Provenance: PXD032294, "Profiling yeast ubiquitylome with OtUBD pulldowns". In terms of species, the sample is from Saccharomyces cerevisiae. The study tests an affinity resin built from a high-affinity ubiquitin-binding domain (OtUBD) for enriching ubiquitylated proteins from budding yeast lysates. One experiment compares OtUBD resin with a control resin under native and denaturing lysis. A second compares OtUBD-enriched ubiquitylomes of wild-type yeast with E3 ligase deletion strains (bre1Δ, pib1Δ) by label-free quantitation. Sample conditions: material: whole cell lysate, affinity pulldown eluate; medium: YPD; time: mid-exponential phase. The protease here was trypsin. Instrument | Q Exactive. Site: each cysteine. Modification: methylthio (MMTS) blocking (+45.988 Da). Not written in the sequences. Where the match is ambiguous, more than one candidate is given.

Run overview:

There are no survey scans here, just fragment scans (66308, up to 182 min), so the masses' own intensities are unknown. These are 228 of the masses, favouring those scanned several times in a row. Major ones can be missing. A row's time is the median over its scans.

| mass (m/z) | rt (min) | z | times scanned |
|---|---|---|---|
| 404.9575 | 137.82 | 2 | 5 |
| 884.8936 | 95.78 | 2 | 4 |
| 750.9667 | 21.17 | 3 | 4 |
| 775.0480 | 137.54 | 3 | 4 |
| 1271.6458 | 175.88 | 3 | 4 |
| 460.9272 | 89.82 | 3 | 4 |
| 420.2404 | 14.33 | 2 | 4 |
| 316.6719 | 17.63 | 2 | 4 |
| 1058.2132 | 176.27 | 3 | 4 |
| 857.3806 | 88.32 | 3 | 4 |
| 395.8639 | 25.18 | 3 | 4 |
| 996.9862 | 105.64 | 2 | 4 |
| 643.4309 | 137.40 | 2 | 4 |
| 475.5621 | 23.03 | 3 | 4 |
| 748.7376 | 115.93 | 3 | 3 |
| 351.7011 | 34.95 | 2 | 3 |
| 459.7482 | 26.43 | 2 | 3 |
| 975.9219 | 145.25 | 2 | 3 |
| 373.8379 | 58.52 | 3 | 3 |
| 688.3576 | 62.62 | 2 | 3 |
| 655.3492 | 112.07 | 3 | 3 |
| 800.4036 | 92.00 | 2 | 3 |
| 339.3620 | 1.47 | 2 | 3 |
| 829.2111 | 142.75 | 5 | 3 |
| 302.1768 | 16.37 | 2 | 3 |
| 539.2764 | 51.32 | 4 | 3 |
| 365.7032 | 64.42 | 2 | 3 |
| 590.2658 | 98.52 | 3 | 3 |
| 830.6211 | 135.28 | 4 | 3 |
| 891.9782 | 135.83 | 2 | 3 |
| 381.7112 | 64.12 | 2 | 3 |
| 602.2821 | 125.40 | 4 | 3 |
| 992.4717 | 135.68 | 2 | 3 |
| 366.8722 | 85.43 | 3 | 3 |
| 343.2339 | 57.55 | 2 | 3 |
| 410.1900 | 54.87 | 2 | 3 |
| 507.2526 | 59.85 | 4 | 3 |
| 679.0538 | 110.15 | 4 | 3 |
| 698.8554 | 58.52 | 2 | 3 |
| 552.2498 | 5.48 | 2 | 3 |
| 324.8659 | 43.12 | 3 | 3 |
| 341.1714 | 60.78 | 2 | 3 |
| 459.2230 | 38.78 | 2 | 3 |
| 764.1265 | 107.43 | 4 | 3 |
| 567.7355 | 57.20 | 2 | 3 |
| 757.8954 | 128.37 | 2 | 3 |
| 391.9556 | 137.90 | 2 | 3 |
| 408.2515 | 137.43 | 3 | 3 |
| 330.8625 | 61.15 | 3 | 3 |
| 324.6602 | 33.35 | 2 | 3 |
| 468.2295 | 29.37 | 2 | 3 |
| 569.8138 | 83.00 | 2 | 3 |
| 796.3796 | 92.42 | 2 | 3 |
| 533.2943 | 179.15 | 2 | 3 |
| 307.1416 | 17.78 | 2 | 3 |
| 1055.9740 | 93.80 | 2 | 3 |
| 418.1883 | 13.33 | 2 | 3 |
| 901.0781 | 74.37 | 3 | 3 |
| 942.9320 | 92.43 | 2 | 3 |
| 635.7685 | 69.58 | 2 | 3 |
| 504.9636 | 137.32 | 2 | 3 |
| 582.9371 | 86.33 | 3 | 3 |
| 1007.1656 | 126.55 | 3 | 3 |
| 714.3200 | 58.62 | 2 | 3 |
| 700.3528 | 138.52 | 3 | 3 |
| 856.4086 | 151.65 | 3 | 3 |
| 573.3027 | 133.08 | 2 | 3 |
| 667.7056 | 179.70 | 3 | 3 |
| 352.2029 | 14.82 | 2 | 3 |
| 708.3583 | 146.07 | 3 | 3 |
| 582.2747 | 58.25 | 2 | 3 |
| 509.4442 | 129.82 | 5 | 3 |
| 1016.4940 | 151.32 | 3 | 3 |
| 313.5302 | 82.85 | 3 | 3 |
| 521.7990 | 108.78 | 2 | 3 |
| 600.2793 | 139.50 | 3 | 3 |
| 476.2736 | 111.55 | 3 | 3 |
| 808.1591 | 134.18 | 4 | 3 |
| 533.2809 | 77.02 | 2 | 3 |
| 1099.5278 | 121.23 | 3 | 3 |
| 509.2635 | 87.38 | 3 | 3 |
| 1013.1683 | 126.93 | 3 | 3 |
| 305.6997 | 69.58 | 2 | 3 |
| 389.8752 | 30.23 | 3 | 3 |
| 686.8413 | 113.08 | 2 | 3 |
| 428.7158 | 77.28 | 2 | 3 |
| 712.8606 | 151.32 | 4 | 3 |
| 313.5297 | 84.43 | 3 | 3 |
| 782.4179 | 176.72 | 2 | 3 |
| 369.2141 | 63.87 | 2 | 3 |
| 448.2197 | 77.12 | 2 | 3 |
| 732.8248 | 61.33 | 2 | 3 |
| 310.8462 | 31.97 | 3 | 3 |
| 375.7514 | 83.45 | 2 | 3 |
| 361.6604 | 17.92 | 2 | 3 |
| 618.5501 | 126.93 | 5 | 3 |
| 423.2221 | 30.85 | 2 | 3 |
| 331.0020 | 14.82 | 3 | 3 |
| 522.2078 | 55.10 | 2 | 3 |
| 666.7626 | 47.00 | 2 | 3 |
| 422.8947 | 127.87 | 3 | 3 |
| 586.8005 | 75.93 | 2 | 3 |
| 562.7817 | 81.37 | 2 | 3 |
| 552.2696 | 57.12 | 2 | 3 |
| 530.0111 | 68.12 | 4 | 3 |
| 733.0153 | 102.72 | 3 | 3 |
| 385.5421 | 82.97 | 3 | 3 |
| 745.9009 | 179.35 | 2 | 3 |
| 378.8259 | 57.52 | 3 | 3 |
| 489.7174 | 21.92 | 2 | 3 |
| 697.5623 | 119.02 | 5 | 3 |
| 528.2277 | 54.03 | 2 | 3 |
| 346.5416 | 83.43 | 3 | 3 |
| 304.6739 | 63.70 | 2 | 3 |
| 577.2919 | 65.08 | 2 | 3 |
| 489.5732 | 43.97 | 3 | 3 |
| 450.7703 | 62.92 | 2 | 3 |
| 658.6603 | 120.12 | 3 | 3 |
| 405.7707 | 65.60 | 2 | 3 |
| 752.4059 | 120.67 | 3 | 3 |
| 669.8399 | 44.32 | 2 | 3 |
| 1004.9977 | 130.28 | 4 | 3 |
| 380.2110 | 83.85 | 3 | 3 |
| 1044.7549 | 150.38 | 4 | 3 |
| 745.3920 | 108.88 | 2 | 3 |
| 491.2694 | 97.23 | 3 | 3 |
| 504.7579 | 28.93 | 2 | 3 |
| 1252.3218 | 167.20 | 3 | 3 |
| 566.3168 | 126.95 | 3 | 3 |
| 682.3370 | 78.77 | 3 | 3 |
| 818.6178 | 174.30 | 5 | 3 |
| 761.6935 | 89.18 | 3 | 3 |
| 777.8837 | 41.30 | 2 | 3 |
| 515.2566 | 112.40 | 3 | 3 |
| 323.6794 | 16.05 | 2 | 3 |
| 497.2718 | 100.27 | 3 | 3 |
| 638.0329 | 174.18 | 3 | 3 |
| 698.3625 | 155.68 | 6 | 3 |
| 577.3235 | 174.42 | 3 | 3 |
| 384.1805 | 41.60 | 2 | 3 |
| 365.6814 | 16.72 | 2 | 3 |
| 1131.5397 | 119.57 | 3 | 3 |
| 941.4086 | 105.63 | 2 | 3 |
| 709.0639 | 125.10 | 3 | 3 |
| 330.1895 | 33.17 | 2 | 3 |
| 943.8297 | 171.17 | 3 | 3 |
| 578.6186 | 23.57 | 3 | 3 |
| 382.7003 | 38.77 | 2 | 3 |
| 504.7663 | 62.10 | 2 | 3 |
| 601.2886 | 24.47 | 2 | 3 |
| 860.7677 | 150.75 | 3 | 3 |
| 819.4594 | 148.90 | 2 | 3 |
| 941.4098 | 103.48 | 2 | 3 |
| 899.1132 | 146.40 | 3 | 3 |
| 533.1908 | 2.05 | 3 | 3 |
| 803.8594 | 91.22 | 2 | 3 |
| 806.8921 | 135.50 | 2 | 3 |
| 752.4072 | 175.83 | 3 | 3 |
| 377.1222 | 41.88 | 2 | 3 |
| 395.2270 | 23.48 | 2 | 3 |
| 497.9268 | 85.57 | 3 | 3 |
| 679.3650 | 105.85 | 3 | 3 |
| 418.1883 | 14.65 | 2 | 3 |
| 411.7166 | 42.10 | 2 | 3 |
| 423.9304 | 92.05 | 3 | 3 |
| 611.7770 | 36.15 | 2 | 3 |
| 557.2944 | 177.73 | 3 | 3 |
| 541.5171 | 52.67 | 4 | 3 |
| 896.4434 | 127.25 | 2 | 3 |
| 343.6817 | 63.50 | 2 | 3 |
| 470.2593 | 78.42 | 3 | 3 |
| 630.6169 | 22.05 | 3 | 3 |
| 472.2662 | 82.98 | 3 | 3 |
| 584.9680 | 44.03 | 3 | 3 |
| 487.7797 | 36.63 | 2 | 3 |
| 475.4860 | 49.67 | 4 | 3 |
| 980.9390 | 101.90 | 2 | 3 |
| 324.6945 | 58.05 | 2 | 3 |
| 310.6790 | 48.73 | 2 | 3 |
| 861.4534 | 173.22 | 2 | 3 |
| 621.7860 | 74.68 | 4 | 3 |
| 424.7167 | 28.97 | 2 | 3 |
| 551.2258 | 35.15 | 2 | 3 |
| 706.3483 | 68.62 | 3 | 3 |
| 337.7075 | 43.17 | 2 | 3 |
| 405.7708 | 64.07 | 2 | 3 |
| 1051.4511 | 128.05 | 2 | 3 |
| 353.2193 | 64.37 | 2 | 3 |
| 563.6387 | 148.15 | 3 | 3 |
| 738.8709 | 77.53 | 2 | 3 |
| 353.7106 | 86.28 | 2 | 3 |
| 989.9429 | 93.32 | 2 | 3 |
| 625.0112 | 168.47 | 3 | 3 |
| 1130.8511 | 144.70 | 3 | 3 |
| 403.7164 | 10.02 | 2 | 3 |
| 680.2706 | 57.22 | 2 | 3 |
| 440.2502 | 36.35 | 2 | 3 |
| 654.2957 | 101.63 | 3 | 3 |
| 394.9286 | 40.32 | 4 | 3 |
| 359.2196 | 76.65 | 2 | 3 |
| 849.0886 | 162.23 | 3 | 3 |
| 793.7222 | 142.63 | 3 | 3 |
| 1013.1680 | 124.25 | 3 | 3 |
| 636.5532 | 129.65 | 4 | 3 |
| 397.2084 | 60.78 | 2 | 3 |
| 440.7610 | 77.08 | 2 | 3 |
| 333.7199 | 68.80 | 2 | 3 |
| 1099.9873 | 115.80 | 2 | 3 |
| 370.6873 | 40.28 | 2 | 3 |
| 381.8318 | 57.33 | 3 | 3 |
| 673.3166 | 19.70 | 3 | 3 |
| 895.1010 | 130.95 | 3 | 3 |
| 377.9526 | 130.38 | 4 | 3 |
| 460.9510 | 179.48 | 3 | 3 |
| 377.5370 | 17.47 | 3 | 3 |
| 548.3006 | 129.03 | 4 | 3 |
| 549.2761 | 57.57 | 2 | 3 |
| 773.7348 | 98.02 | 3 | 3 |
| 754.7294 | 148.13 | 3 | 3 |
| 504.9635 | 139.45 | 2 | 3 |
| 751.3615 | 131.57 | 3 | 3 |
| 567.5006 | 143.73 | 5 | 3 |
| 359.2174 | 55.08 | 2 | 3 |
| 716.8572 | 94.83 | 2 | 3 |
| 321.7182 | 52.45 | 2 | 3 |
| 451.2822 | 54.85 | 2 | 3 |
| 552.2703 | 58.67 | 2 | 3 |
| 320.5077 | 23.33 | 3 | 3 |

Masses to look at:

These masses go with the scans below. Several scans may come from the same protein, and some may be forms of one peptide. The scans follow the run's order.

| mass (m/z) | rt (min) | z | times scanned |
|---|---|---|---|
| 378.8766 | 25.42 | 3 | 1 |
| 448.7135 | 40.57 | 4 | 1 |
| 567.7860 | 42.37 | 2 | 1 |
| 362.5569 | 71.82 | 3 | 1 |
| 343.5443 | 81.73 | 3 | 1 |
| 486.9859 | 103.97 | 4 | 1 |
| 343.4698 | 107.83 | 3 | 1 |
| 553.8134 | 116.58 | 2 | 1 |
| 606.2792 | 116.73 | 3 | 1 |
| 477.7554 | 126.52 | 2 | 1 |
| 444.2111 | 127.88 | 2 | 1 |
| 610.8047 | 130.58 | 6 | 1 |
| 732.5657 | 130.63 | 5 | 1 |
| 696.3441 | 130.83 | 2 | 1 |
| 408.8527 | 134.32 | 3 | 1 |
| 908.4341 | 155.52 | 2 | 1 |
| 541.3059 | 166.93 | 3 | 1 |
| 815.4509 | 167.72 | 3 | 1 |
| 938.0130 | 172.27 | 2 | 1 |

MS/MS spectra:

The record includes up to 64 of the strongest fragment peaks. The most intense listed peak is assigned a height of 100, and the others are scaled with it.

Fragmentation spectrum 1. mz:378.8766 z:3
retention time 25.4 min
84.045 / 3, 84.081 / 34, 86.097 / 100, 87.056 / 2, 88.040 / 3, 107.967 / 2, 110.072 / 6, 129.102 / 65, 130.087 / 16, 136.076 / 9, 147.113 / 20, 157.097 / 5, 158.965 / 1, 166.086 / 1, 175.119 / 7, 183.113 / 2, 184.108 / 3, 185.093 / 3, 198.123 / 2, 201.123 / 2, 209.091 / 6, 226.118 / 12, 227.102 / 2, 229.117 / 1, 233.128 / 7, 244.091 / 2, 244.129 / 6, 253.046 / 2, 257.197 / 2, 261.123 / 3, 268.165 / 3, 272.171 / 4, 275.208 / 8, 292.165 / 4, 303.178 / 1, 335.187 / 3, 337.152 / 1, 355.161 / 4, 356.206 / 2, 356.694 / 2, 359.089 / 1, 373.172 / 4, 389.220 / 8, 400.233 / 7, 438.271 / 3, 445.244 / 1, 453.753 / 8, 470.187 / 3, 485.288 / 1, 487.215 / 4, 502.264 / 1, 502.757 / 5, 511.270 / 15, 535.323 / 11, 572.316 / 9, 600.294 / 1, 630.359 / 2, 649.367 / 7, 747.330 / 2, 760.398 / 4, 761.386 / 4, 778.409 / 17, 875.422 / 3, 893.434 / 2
Peaks accounted for:
y1 +K	147.113
y2 +K	275.208
y3 +Y	438.271
y4 +P	535.323
y4^2+	268.165
y5 +N	649.367
y6 +E	778.409
y7^2+ +K	453.753
y8^2+ +D	511.270
b2 +ID	229.117
b5 +KEN	600.294
y1-H2O	129.102
y1-NH3	130.087
y2-H2O	257.197
y6-H2O	760.398
y6-NH3	761.386
y7-NH3^2+	445.244
y8-H2O^2+	502.264
y8-NH3^2+	502.757
a2	201.123
PY-CO internal	233.128
EN internal	244.091
DK internal	244.129
PY internal	261.123
YK internal	292.165
DKE-H2O internal	355.161
DKE internal	373.172
PYK internal	389.220
DKEN internal	487.215
imm E-H2O	84.045
imm K-NH3	84.081
imm L/I	86.097
imm N	87.056
imm D	88.040
imm Y	136.076
Peptide matches:
- IDKENPYKK 99%

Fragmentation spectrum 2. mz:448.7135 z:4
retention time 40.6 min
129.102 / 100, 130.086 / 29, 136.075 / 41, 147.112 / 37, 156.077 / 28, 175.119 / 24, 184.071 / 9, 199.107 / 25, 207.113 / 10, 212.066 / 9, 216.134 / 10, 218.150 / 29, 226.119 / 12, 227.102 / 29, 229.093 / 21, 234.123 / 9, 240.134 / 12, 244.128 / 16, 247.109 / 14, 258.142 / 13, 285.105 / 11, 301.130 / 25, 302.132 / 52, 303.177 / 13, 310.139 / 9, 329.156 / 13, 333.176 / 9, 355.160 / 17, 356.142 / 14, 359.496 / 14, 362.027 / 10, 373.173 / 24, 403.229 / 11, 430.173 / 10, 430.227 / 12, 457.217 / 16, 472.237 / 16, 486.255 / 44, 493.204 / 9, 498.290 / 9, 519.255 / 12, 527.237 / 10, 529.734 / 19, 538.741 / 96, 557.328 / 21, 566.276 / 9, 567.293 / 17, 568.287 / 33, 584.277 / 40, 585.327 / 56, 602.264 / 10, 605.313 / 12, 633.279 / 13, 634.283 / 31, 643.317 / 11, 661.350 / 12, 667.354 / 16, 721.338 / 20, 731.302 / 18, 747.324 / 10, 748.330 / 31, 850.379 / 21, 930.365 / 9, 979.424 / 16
Peaks accounted for:
y1 +K	147.112
y5	584.277
y6 +H	721.338
y7 +E	850.379
y8 +E	979.424
y9^2+ +P	538.741
y9^3+	359.496
b2 +DK	244.128
b3 +E	373.173
b4 +I	486.255
b5 +V	585.327
y1-H2O	129.102
y1-NH3	130.086
y2-H2O	258.142
y9-H2O^2+	529.734
b2-H2O	226.119
b2-NH3	227.102
b3-H2O	355.160
b3-NH3	356.142
a2	216.134
a5	557.328
PEEH internal	493.204
Peptide matches:
- DKEIVMPEEHHGNEK 99%

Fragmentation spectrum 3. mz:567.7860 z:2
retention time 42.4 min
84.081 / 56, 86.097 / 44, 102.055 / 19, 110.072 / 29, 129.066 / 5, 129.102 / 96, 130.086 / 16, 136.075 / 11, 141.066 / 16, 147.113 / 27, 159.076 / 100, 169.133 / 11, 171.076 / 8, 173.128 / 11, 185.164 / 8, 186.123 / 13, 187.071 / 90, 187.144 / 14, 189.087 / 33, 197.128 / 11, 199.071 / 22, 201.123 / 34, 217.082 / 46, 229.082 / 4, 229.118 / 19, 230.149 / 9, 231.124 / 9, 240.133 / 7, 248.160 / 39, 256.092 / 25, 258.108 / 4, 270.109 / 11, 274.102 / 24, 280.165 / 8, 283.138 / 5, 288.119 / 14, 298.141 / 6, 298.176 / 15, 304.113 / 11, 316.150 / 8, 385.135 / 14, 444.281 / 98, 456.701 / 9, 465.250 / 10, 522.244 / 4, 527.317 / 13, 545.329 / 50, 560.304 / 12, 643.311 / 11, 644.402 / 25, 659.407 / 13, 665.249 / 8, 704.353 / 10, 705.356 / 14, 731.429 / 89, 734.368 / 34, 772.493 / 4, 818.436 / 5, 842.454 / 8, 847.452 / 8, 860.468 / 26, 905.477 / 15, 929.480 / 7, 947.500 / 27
Peaks accounted for:
y1 +K	147.113
y2 +T	248.160
y4 +PV	444.281
y5 +T	545.329
y6 +V	644.402
y7 +S	731.429
y8 +E	860.468
y9 +S	947.500
b2 +DA	187.071
b3 +S	274.102
y1-H2O	129.102
y1-NH3	130.086
y2-H2O	230.149
y5-H2O	527.317
y8-H2O	842.454
y9-H2O^2+	465.250
b3-H2O	256.092
b4-H2O	385.135
a2	159.076
PV-CO internal	169.133
VT-CO internal	173.128
SE-CO internal	189.087
PV internal	197.128
SE-H2O internal	199.071
VT internal	201.123
SE internal	217.082
ASE-H2O internal	270.109
VTP-H2O internal	280.165
ASE internal	288.119
ESV-H2O internal	298.141
VTP internal	298.176
SES internal	304.113
ESV internal	316.150
imm K-NH3	84.081
imm E	102.055
Peptide matches:
- DASESVTPVTK picked at isotope +1 90%

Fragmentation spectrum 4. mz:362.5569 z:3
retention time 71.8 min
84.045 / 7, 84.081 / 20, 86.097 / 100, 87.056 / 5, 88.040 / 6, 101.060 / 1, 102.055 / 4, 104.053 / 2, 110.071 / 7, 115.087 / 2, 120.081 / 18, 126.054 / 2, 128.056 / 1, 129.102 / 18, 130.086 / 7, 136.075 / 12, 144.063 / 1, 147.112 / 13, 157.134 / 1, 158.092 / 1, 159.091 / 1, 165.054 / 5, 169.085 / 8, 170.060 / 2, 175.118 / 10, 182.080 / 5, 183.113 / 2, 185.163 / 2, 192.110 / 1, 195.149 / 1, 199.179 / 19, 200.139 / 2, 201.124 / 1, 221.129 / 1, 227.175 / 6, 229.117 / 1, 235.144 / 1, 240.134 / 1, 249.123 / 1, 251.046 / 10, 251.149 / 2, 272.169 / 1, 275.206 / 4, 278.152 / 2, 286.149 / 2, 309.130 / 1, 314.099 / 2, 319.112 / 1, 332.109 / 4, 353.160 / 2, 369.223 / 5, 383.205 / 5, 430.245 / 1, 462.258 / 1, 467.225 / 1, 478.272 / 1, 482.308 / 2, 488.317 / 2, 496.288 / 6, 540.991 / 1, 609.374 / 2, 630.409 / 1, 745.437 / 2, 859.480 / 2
Peaks accounted for:
y1 +K	147.112
y2 +K	275.206
y5 +ELL	630.409
y6 +D	745.437
y7 +N	859.480
y7^2+	430.245
b2 +LI	227.175
y1-H2O	129.102
y1-NH3	130.086
y8-NH3^2+	478.272
a2	199.179
imm E-H2O	84.045
imm K-NH3	84.081
imm L/I	86.097
imm N	87.056
imm D	88.040
imm E	102.055
Peptide matches:
- LINDELLKK 99%

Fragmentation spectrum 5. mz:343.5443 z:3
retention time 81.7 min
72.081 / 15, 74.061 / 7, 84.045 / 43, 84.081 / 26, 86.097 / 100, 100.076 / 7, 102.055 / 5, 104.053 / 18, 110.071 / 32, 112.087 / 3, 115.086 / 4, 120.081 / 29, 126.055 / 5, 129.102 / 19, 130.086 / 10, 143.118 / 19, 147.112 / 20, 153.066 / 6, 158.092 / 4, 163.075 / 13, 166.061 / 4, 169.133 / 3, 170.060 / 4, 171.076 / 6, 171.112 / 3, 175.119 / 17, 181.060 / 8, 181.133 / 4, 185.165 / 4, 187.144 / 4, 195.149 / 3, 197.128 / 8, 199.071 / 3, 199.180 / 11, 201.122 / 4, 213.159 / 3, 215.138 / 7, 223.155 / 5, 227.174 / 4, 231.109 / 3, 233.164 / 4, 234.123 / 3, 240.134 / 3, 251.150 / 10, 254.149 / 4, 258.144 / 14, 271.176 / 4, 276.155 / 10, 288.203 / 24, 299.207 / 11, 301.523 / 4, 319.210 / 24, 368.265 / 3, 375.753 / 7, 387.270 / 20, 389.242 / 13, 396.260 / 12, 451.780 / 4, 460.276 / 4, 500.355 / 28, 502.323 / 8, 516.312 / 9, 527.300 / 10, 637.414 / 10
Peaks accounted for:
y1 +K	147.112
y1^2+	74.061
y2 +E	276.155
y3 +I	389.242
y4 +L	502.323
b3 +KGI	299.207
b4 +P	396.260
b5 +M	527.300
y1-H2O	129.102
y1-NH3	130.086
y2-H2O	258.144
a4	368.265
imm E-H2O	84.045
imm K-NH3	84.081
imm L/I	86.097
imm E	102.055
imm M	104.053
Peptide matches:
- KGIPMLIEK 99%

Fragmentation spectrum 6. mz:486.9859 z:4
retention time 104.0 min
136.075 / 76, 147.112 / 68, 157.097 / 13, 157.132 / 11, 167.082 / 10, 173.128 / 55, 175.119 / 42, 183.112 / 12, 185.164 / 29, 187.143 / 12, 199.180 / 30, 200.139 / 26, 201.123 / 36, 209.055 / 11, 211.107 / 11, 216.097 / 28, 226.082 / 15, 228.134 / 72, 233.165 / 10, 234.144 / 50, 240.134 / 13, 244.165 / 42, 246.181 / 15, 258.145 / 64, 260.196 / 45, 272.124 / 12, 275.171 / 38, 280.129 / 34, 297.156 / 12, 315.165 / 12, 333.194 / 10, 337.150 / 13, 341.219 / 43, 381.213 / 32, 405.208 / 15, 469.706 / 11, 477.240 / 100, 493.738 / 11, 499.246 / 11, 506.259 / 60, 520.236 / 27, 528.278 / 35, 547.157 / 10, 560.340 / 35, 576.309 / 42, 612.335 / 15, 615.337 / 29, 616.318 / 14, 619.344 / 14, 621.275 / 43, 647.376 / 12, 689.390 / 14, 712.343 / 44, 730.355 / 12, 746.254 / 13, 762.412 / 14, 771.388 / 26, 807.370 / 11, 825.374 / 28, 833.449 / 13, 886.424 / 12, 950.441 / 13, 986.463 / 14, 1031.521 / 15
Peaks accounted for:
y1 +K	147.112
y2 +P	244.165
y6	762.412
y7 +A	833.449
b4	506.259
b5 +I	619.344
y9-NH3	1031.521
Peptide matches:
- KTEFIECTNAFNEKPK 90%

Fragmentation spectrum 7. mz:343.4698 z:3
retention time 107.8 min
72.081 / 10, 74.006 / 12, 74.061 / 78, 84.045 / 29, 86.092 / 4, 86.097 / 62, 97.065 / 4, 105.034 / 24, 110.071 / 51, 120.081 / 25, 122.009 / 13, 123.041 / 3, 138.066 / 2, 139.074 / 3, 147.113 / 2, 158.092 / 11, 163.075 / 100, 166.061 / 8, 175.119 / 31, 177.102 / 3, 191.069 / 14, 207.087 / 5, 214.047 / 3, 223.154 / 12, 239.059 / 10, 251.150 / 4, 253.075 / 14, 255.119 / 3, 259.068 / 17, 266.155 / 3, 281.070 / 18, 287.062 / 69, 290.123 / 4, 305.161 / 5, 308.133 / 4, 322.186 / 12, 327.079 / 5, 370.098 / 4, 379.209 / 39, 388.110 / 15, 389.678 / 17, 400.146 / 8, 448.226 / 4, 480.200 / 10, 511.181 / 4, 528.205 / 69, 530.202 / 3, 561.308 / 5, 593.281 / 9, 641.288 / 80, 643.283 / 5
Peaks accounted for:
y1 +R	175.119
y2 +F	322.186
y3 +G	379.209
y4 +C	528.205
y5 +I	641.288
y6^2+ +H	389.678
b3 +TCH	388.110
y1-NH3	158.092
y2-NH3	305.161
y4-NH3	511.181
b3-H2O	370.098
a1	74.061
HI-CO internal	223.154
HI internal	251.150
CH-CO internal	259.068
CH internal	287.062
CHI internal	400.146
imm L/I	86.097
imm H	110.071
imm F	120.081
Peptide matches:
- TCHICGFR 99%

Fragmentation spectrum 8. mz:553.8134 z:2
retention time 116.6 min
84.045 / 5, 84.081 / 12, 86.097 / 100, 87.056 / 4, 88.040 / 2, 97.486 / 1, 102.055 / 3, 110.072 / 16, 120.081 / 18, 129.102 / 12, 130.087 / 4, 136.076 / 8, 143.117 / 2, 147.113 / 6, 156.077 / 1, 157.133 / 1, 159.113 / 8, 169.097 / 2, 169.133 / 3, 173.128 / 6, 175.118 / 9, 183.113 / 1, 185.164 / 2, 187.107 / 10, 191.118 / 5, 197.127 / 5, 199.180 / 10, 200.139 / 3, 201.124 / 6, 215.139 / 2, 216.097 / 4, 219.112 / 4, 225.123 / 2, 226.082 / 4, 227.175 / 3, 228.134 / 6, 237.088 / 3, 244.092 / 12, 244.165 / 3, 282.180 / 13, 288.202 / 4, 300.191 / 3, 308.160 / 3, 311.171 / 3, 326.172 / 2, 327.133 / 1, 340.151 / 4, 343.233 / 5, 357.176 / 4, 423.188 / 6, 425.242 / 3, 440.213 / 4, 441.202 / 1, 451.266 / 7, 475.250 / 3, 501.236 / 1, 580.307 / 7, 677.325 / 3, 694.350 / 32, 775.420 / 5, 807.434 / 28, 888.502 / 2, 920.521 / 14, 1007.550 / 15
Peaks accounted for:
y1 +R	175.118
y2 +I	288.202
y3 +Y	451.266
y4 +E	580.307
y5 +N	694.350
y6 +L	807.434
y7 +L	920.521
y8 +S	1007.550
b2 +VS	187.107
b3 +L	300.191
y5-NH3	677.325
b2-H2O	169.097
b3-H2O	282.180
a2	159.113
SL-CO internal	173.128
SL-H2O internal	183.113
LL-CO internal	199.180
LN-CO internal	200.139
SL internal	201.124
NE-CO internal	216.097
NE-H2O internal	226.082
LL internal	227.175
LN internal	228.134
NE internal	244.092
LNE internal	357.176
imm E-H2O	84.045
imm L/I	86.097
imm N	87.056
imm E	102.055
imm Y	136.076
Peptide matches:
- VSLLNEYIR 99%

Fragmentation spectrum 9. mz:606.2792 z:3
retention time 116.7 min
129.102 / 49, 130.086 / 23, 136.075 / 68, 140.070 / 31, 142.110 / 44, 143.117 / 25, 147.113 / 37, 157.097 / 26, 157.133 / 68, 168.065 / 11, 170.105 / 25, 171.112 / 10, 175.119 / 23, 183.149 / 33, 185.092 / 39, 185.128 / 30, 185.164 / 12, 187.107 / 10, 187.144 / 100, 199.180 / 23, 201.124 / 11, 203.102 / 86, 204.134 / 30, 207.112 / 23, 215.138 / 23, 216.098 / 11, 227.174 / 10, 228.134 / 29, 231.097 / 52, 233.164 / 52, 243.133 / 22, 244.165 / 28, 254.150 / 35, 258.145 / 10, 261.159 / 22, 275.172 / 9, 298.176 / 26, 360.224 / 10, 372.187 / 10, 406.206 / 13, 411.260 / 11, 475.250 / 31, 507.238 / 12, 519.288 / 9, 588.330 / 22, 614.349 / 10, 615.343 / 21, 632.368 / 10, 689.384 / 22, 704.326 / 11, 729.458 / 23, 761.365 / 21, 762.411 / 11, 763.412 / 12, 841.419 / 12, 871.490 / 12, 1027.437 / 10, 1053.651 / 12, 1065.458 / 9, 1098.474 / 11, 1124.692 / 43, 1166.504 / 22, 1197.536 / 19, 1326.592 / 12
Relative to scan 6, this peptide measures about 128.10 Da lighter. Recurring here: scan 6's y1, y2 and y6.
Peaks accounted for:
y1 +K	147.113
y2 +P	244.165
y5 +NEK	615.343
y6 +F	762.411
y10	1197.536
y11 +E	1326.592
b2 +TE	231.097
y1-H2O	129.102
y1-NH3	130.086
a2	203.102
Peptide matches:
- TEFIECTNAFNEKPK 99%

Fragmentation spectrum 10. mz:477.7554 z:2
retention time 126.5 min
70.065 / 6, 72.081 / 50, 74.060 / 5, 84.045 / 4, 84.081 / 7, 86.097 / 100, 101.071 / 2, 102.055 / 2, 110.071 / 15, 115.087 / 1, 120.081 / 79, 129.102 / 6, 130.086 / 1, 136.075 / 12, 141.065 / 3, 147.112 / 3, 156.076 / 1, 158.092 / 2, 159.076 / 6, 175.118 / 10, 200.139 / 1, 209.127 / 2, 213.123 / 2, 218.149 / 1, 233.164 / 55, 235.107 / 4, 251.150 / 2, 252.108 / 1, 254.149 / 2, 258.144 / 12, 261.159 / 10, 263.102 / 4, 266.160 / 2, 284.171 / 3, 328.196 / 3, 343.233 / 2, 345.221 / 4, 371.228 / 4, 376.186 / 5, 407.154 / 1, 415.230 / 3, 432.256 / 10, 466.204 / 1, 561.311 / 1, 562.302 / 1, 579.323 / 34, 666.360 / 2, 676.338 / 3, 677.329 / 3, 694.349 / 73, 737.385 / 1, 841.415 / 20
Peaks accounted for:
y1 +R	175.118
y3 +GL	345.221
y4 +S	432.256
y5 +F	579.323
y6 +D	694.349
y7 +F	841.415
b2 +LF	261.159
b3 +D	376.186
y1-NH3	158.092
y3-NH3	328.196
y4-NH3	415.230
y5-H2O	561.311
y6-H2O	676.338
y6-NH3	677.329
a2	233.164
FS internal	235.107
SGL internal	258.144
FD internal	263.102
DFSG internal	407.154
imm L/I	86.097
imm F	120.081
Peptide matches:
- LFDFSGLR 99%

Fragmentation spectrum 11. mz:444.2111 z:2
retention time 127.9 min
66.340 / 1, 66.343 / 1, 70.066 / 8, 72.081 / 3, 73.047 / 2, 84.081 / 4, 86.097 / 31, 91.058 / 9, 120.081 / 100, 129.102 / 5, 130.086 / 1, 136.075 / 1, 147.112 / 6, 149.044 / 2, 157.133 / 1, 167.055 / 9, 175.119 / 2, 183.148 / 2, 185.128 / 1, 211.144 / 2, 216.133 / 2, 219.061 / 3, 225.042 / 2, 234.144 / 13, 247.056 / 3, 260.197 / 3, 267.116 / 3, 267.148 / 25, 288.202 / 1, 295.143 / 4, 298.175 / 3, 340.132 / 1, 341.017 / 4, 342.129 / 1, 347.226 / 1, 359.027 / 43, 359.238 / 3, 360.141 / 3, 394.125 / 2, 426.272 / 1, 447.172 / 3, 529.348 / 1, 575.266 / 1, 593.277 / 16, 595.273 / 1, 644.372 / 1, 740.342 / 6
Peaks accounted for:
y1 +K	147.112
y2 +S	234.144
y3 +L	347.226
y5 +CP	593.277
y6 +F	740.342
b2 +FF	295.143
y1-H2O	129.102
y1-NH3	130.086
y2-H2O	216.133
y4-H2O	426.272
y5-H2O	575.266
a2	267.148
PL-CO internal	183.148
PL internal	211.144
CP-CO internal	219.061
CP internal	247.056
PLS internal	298.175
CPL internal	360.141
FCP internal	394.125
CPLS internal	447.172
imm P	70.066
imm K-NH3	84.081
imm L/I	86.097
imm F	120.081
Peptide matches:
- FFCPLSK 99%

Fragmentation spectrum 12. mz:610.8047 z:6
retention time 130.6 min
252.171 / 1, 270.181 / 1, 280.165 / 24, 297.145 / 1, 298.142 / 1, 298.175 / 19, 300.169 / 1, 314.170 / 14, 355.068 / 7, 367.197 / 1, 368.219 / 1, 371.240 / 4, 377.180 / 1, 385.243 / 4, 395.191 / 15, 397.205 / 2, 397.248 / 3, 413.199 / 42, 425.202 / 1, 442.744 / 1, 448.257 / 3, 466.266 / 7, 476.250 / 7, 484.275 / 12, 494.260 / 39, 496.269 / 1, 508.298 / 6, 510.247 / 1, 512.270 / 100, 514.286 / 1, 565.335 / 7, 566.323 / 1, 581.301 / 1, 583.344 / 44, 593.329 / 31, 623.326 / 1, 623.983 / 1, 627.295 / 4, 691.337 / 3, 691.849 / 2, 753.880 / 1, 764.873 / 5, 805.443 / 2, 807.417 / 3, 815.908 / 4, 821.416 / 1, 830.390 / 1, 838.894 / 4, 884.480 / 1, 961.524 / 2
Peaks accounted for:
y3 +PVR	371.240
y4 +H	508.298
y5 +D	623.326
y10^2+	627.295
y11^2+ +K	691.337
y12^2+ +F	764.873
y12^3+	510.247
y13^2+ +I	821.416
y15^3+ +EV	623.983
b2 +IW	300.169
b6	807.417
b14^2+	838.894
b14-NH3^2+	830.390
Peptide matches:
- IWEHLQPHFTTNDGLEVIFKDEEEKDHPVR picked at isotope +1 90%

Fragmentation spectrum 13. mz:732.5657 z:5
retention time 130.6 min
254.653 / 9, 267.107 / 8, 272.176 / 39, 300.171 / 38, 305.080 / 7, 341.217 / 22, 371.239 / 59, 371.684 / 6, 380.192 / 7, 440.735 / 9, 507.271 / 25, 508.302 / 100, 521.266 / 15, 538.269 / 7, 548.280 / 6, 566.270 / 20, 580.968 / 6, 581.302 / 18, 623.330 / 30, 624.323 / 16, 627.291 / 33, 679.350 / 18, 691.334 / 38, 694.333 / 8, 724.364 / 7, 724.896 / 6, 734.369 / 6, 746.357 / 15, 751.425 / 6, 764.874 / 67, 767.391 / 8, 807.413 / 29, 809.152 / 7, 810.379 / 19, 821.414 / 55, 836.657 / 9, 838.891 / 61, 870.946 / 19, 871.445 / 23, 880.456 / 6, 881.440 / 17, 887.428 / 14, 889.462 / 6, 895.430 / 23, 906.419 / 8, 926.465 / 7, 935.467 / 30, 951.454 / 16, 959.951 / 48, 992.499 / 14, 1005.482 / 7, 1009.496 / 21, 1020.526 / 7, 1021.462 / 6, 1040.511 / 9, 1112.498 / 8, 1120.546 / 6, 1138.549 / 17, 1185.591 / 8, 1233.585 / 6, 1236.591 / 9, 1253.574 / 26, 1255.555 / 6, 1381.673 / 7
Peaks accounted for:
y3 +PVR	371.239
y4 +H	508.302
y4^2+	254.653
y5 +D	623.330
y6 +K	751.425
y7 +E	880.456
y7^2+	440.735
y8 +E	1009.496
y9 +E	1138.549
y9^3+	380.192
y10 +D	1253.574
y10^2+	627.291
y11 +K	1381.673
y11^2+	691.334
y12^2+ +F	764.874
y13^2+ +I	821.414
y14^2+ +V	870.946
y14^3+	580.968
y15^2+ +E	935.467
y17^2+ +GL	1020.526
y20^2+ +TND	1185.591
y24^3+	951.454
y28^3+	1120.546
b2 +IW	300.171
b4 +EH	566.270
b5 +L	679.350
b6 +Q	807.413
b8^2+ +PH	521.266
b13^2+	810.379
b14^2+ +G	838.891
b15^2+ +L	895.430
b16^2+ +E	959.951
y15-H2O^2+	926.465
b7-NH3	887.428
a2	272.176
EH internal	267.107
y14^2+ isotope	871.445
Peptide matches:
- IWEHLQPHFTTNDGLEVIFKDEEEKDHPVR 99%

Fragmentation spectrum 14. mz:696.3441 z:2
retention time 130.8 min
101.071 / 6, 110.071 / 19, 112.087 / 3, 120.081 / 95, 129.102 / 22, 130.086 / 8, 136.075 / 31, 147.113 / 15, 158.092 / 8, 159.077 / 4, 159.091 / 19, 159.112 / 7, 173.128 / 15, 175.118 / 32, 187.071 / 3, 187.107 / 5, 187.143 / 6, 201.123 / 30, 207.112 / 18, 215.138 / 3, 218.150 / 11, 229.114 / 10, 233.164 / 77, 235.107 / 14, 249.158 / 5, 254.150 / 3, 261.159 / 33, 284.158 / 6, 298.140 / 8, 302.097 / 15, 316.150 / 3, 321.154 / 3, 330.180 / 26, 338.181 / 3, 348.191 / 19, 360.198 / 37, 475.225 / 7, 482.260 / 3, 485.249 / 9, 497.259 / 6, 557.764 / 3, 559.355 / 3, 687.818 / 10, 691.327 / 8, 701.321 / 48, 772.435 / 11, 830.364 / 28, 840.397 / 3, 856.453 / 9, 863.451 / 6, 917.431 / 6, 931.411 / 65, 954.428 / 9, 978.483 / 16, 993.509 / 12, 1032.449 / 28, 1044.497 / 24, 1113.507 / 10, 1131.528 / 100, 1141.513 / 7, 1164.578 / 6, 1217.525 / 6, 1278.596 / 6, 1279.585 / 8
Peaks accounted for:
y1 +R	175.118
y2 +Y	338.181
y3 +F	485.249
y5 +SE	701.321
y6 +E	830.364
y7 +T	931.411
y8 +L	1044.497
y9 +S	1131.528
y10 +F	1278.596
b2 +LF	261.159
b3 +S	348.191
y1-NH3	158.092
y2-NH3	321.154
y9-H2O	1113.507
b3-H2O	330.180
a2	233.164
SL-CO internal	173.128
LT-CO internal	187.143
SL internal	201.123
FS-CO internal	207.112
LT internal	215.138
FS internal	235.107
imm R-NH3	112.087
imm F	120.081
imm Y	136.075
Peptide matches:
- LFSLTESEFYR 99%

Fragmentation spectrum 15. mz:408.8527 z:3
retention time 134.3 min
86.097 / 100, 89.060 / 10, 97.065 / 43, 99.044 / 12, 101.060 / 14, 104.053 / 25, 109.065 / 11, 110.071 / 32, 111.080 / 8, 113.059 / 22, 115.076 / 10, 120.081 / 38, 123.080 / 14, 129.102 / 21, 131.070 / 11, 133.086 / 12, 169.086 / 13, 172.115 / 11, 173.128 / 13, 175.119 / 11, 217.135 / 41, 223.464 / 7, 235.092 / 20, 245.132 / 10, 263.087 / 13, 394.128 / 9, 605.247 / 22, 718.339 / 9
Peaks accounted for:
y5	605.247
y6 +I	718.339
b2 +MI	245.132
b3 +C	394.128
y1-H2O	129.102
a2	217.135
IC-CO internal	235.092
IC internal	263.087
imm L/I	86.097
imm M	104.053
imm H	110.071
Peptide matches:
- MICLICATHK 90%

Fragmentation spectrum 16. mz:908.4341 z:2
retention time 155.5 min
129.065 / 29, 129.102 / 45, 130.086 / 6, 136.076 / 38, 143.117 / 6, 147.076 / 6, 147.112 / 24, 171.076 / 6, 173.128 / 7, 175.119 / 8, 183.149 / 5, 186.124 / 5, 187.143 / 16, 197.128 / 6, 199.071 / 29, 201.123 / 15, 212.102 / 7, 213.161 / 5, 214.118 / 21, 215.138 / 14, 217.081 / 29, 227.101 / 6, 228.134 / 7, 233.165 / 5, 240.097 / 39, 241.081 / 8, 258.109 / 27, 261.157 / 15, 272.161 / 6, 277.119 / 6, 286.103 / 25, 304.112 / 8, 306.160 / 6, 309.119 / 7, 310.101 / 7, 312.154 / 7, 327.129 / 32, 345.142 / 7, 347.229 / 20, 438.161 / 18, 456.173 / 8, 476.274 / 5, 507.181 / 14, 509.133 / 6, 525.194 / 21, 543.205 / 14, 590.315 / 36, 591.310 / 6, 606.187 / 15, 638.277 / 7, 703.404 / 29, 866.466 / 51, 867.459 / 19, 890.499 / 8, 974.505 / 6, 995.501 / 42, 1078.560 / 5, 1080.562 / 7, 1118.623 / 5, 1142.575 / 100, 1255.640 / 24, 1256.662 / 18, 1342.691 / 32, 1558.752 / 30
Peaks accounted for:
y1 +K	147.112
y3 +SI	347.229
y4 +E	476.274
y5 +N	590.315
y6 +L	703.404
y7 +Y	866.466
y8 +E	995.501
y9 +F	1142.575
y10 +I	1255.640
y11 +S	1342.691
y13 +SE	1558.752
b2 +EQ	258.109
b3 +S	345.142
y1-H2O	129.102
y1-NH3	130.086
b2-H2O	240.097
b2-NH3	241.081
b3-H2O	327.129
b4-H2O	456.173
b5-H2O	543.205
SI-CO internal	173.128
SE-H2O internal	199.071
SI internal	201.123
SE internal	217.081
LN internal	228.134
FE internal	277.119
SES-H2O internal	286.103
SES internal	304.112
imm Y	136.076
Peptide matches:
- EQSESIFEYLNESIK 99%

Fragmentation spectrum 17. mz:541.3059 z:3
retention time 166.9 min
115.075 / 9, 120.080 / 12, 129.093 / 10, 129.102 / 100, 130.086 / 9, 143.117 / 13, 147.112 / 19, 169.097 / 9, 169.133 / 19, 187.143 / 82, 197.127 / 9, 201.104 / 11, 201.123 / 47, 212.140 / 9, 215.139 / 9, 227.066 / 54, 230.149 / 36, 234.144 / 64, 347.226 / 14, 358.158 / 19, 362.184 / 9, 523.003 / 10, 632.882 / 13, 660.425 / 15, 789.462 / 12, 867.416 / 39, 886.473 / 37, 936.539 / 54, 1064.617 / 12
Peaks accounted for:
y1 +K	147.112
y2 +S	234.144
y3 +I	347.226
y6 +SLI	660.425
y7 +E	789.462
y8 +F	936.539
y9 +K	1064.617
y11^2+ +VT	632.882
b3 +(+42.01)-SDL	358.158
y1-H2O	129.102
y1-NH3	130.086
b2-H2O	227.066
imm F	120.080
Peptide matches:
- (+42.01)-SDLVTKFESLIISK 99%

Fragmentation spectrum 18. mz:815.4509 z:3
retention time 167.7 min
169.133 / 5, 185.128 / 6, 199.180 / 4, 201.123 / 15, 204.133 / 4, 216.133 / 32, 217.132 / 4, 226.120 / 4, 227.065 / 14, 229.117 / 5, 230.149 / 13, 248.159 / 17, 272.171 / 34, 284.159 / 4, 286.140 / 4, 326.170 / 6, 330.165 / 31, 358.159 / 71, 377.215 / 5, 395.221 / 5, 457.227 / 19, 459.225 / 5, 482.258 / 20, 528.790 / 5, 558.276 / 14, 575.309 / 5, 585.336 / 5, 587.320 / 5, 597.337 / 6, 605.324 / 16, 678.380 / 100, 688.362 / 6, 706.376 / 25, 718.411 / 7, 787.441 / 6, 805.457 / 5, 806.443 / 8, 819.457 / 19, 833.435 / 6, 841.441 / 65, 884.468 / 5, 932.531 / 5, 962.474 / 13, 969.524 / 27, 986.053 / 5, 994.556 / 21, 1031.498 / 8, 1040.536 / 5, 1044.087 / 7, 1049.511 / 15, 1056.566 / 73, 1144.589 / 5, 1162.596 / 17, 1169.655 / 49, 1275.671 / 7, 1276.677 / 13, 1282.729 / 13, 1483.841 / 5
Compared with scan 17, the neutral mass is about 822.44 Da heavier. Shared peaks include that scan's b3. Shifted by that mass, divided by the ion's charge: that scan's y2 to 1056.566 (y9 here), y3 to 1169.655 (y10 here), y11^2+ to 1044.087 (y18^2+ here).
Peaks accounted for:
y2 +TK	248.159
y3 +F	395.221
y4 +S	482.258
y6 +PV	678.380
y7 +Y	841.441
y8 +K	969.524
y9 +S	1056.566
y9^2+	528.790
y10 +I	1169.655
y10^2+	585.336
y11 +I	1282.729
y14^2+ +ESL	806.443
y17^2+ +TKF	994.556
y18^2+ +V	1044.087
b3 +(+42.01)-SDL	358.159
b4 +V	457.227
b5 +T	558.276
b7 +KF	833.435
b8 +E	962.474
b9 +S	1049.511
b10 +L	1162.596
b11 +I	1275.671
y2-H2O	230.149
y3-H2O	377.215
y17-NH3^2+	986.053
b2-H2O	227.065
b9-H2O	1031.498
b10-H2O	1144.589
a3	330.165
VT internal	201.123
SK internal	216.133
DL internal	229.117
PVS internal	284.159
Peptide matches:
- (+42.01)-SDLVTKFESLIISKYPVSFTK 99%

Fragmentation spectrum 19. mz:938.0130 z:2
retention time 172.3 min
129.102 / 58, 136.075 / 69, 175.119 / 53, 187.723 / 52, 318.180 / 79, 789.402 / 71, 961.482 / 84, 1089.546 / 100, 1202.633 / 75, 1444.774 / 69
Peaks accounted for:
y1 +R	175.119
y7	789.402
y9 +TA	961.482
y10 +Q	1089.546
y11 +I	1202.633
y13 +EL	1444.774
b3 +IFG	318.180
Peptide matches:
- IFGLELIQTALEISGDR 90%

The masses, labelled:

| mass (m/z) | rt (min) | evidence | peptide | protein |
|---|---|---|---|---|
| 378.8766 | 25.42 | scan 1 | IDKENPYKK | GEA2 |
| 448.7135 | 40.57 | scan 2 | DKEIVMPEEHHGNEK | GEA2 |
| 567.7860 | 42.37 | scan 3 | DASESVTPVTK picked at isotope +1 | - |
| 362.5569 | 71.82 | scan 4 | LINDELLKK | GEA2 |
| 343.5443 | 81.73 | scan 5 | KGIPMLIEK | GEA2 |
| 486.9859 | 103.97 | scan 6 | KTEFIECTNAFNEKPK | GEA2 |
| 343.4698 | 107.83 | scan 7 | TCHICGFR | HEL2 |
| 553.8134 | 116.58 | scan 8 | VSLLNEYIR | GEA2 |
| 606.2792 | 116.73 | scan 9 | TEFIECTNAFNEKPK | GEA2 |
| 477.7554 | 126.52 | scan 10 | LFDFSGLR | GEA2 |
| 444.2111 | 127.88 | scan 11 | FFCPLSK | HEL2 |
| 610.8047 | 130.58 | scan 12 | IWEHLQPHFTTNDGLEVIFKDEEEKDHPVR picked at isotope +1 | ARC1 |
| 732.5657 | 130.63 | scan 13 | IWEHLQPHFTTNDGLEVIFKDEEEKDHPVR | ARC1 |
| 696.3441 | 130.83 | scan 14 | LFSLTESEFYR | GEA2 |
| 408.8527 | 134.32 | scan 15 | MICLICATHK | HEL2 |
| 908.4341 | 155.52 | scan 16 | EQSESIFEYLNESIK | GEA2 |
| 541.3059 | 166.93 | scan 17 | (+42.01)-SDLVTKFESLIISK | ARC1 |
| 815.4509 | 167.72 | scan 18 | (+42.01)-SDLVTKFESLIISKYPVSFTK | ARC1 |
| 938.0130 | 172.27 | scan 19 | IFGLELIQTALEISGDR | GEA2 |

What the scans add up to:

- Scans 1, 2, 4, 5, 6, 8, 9, 10, 14, 16 and 19: 11 peptides of ARF guanine-nucleotide exchange factor 2 (GEA2, P39993). These scans cover residues 357-373, 560-584, 621-637, 753-767, 1133-1141, 1162-1172, 1193-1207 and 1252-1260 of its 1459 residues.
- Scans 7, 11 and 15: 3 peptides of E3 ubiquitin-protein ligase HEL2 (HEL2, Q05580). These scans cover residues 83-90, 152-158 and 182-191 of its 639 residues.
- Scans 12, 13, 17 and 18: 3 peptides of tRNA-aminoacylation cofactor ARC1 (ARC1, P46672). These scans cover residues 2-22 and 326-355 of its 376 residues.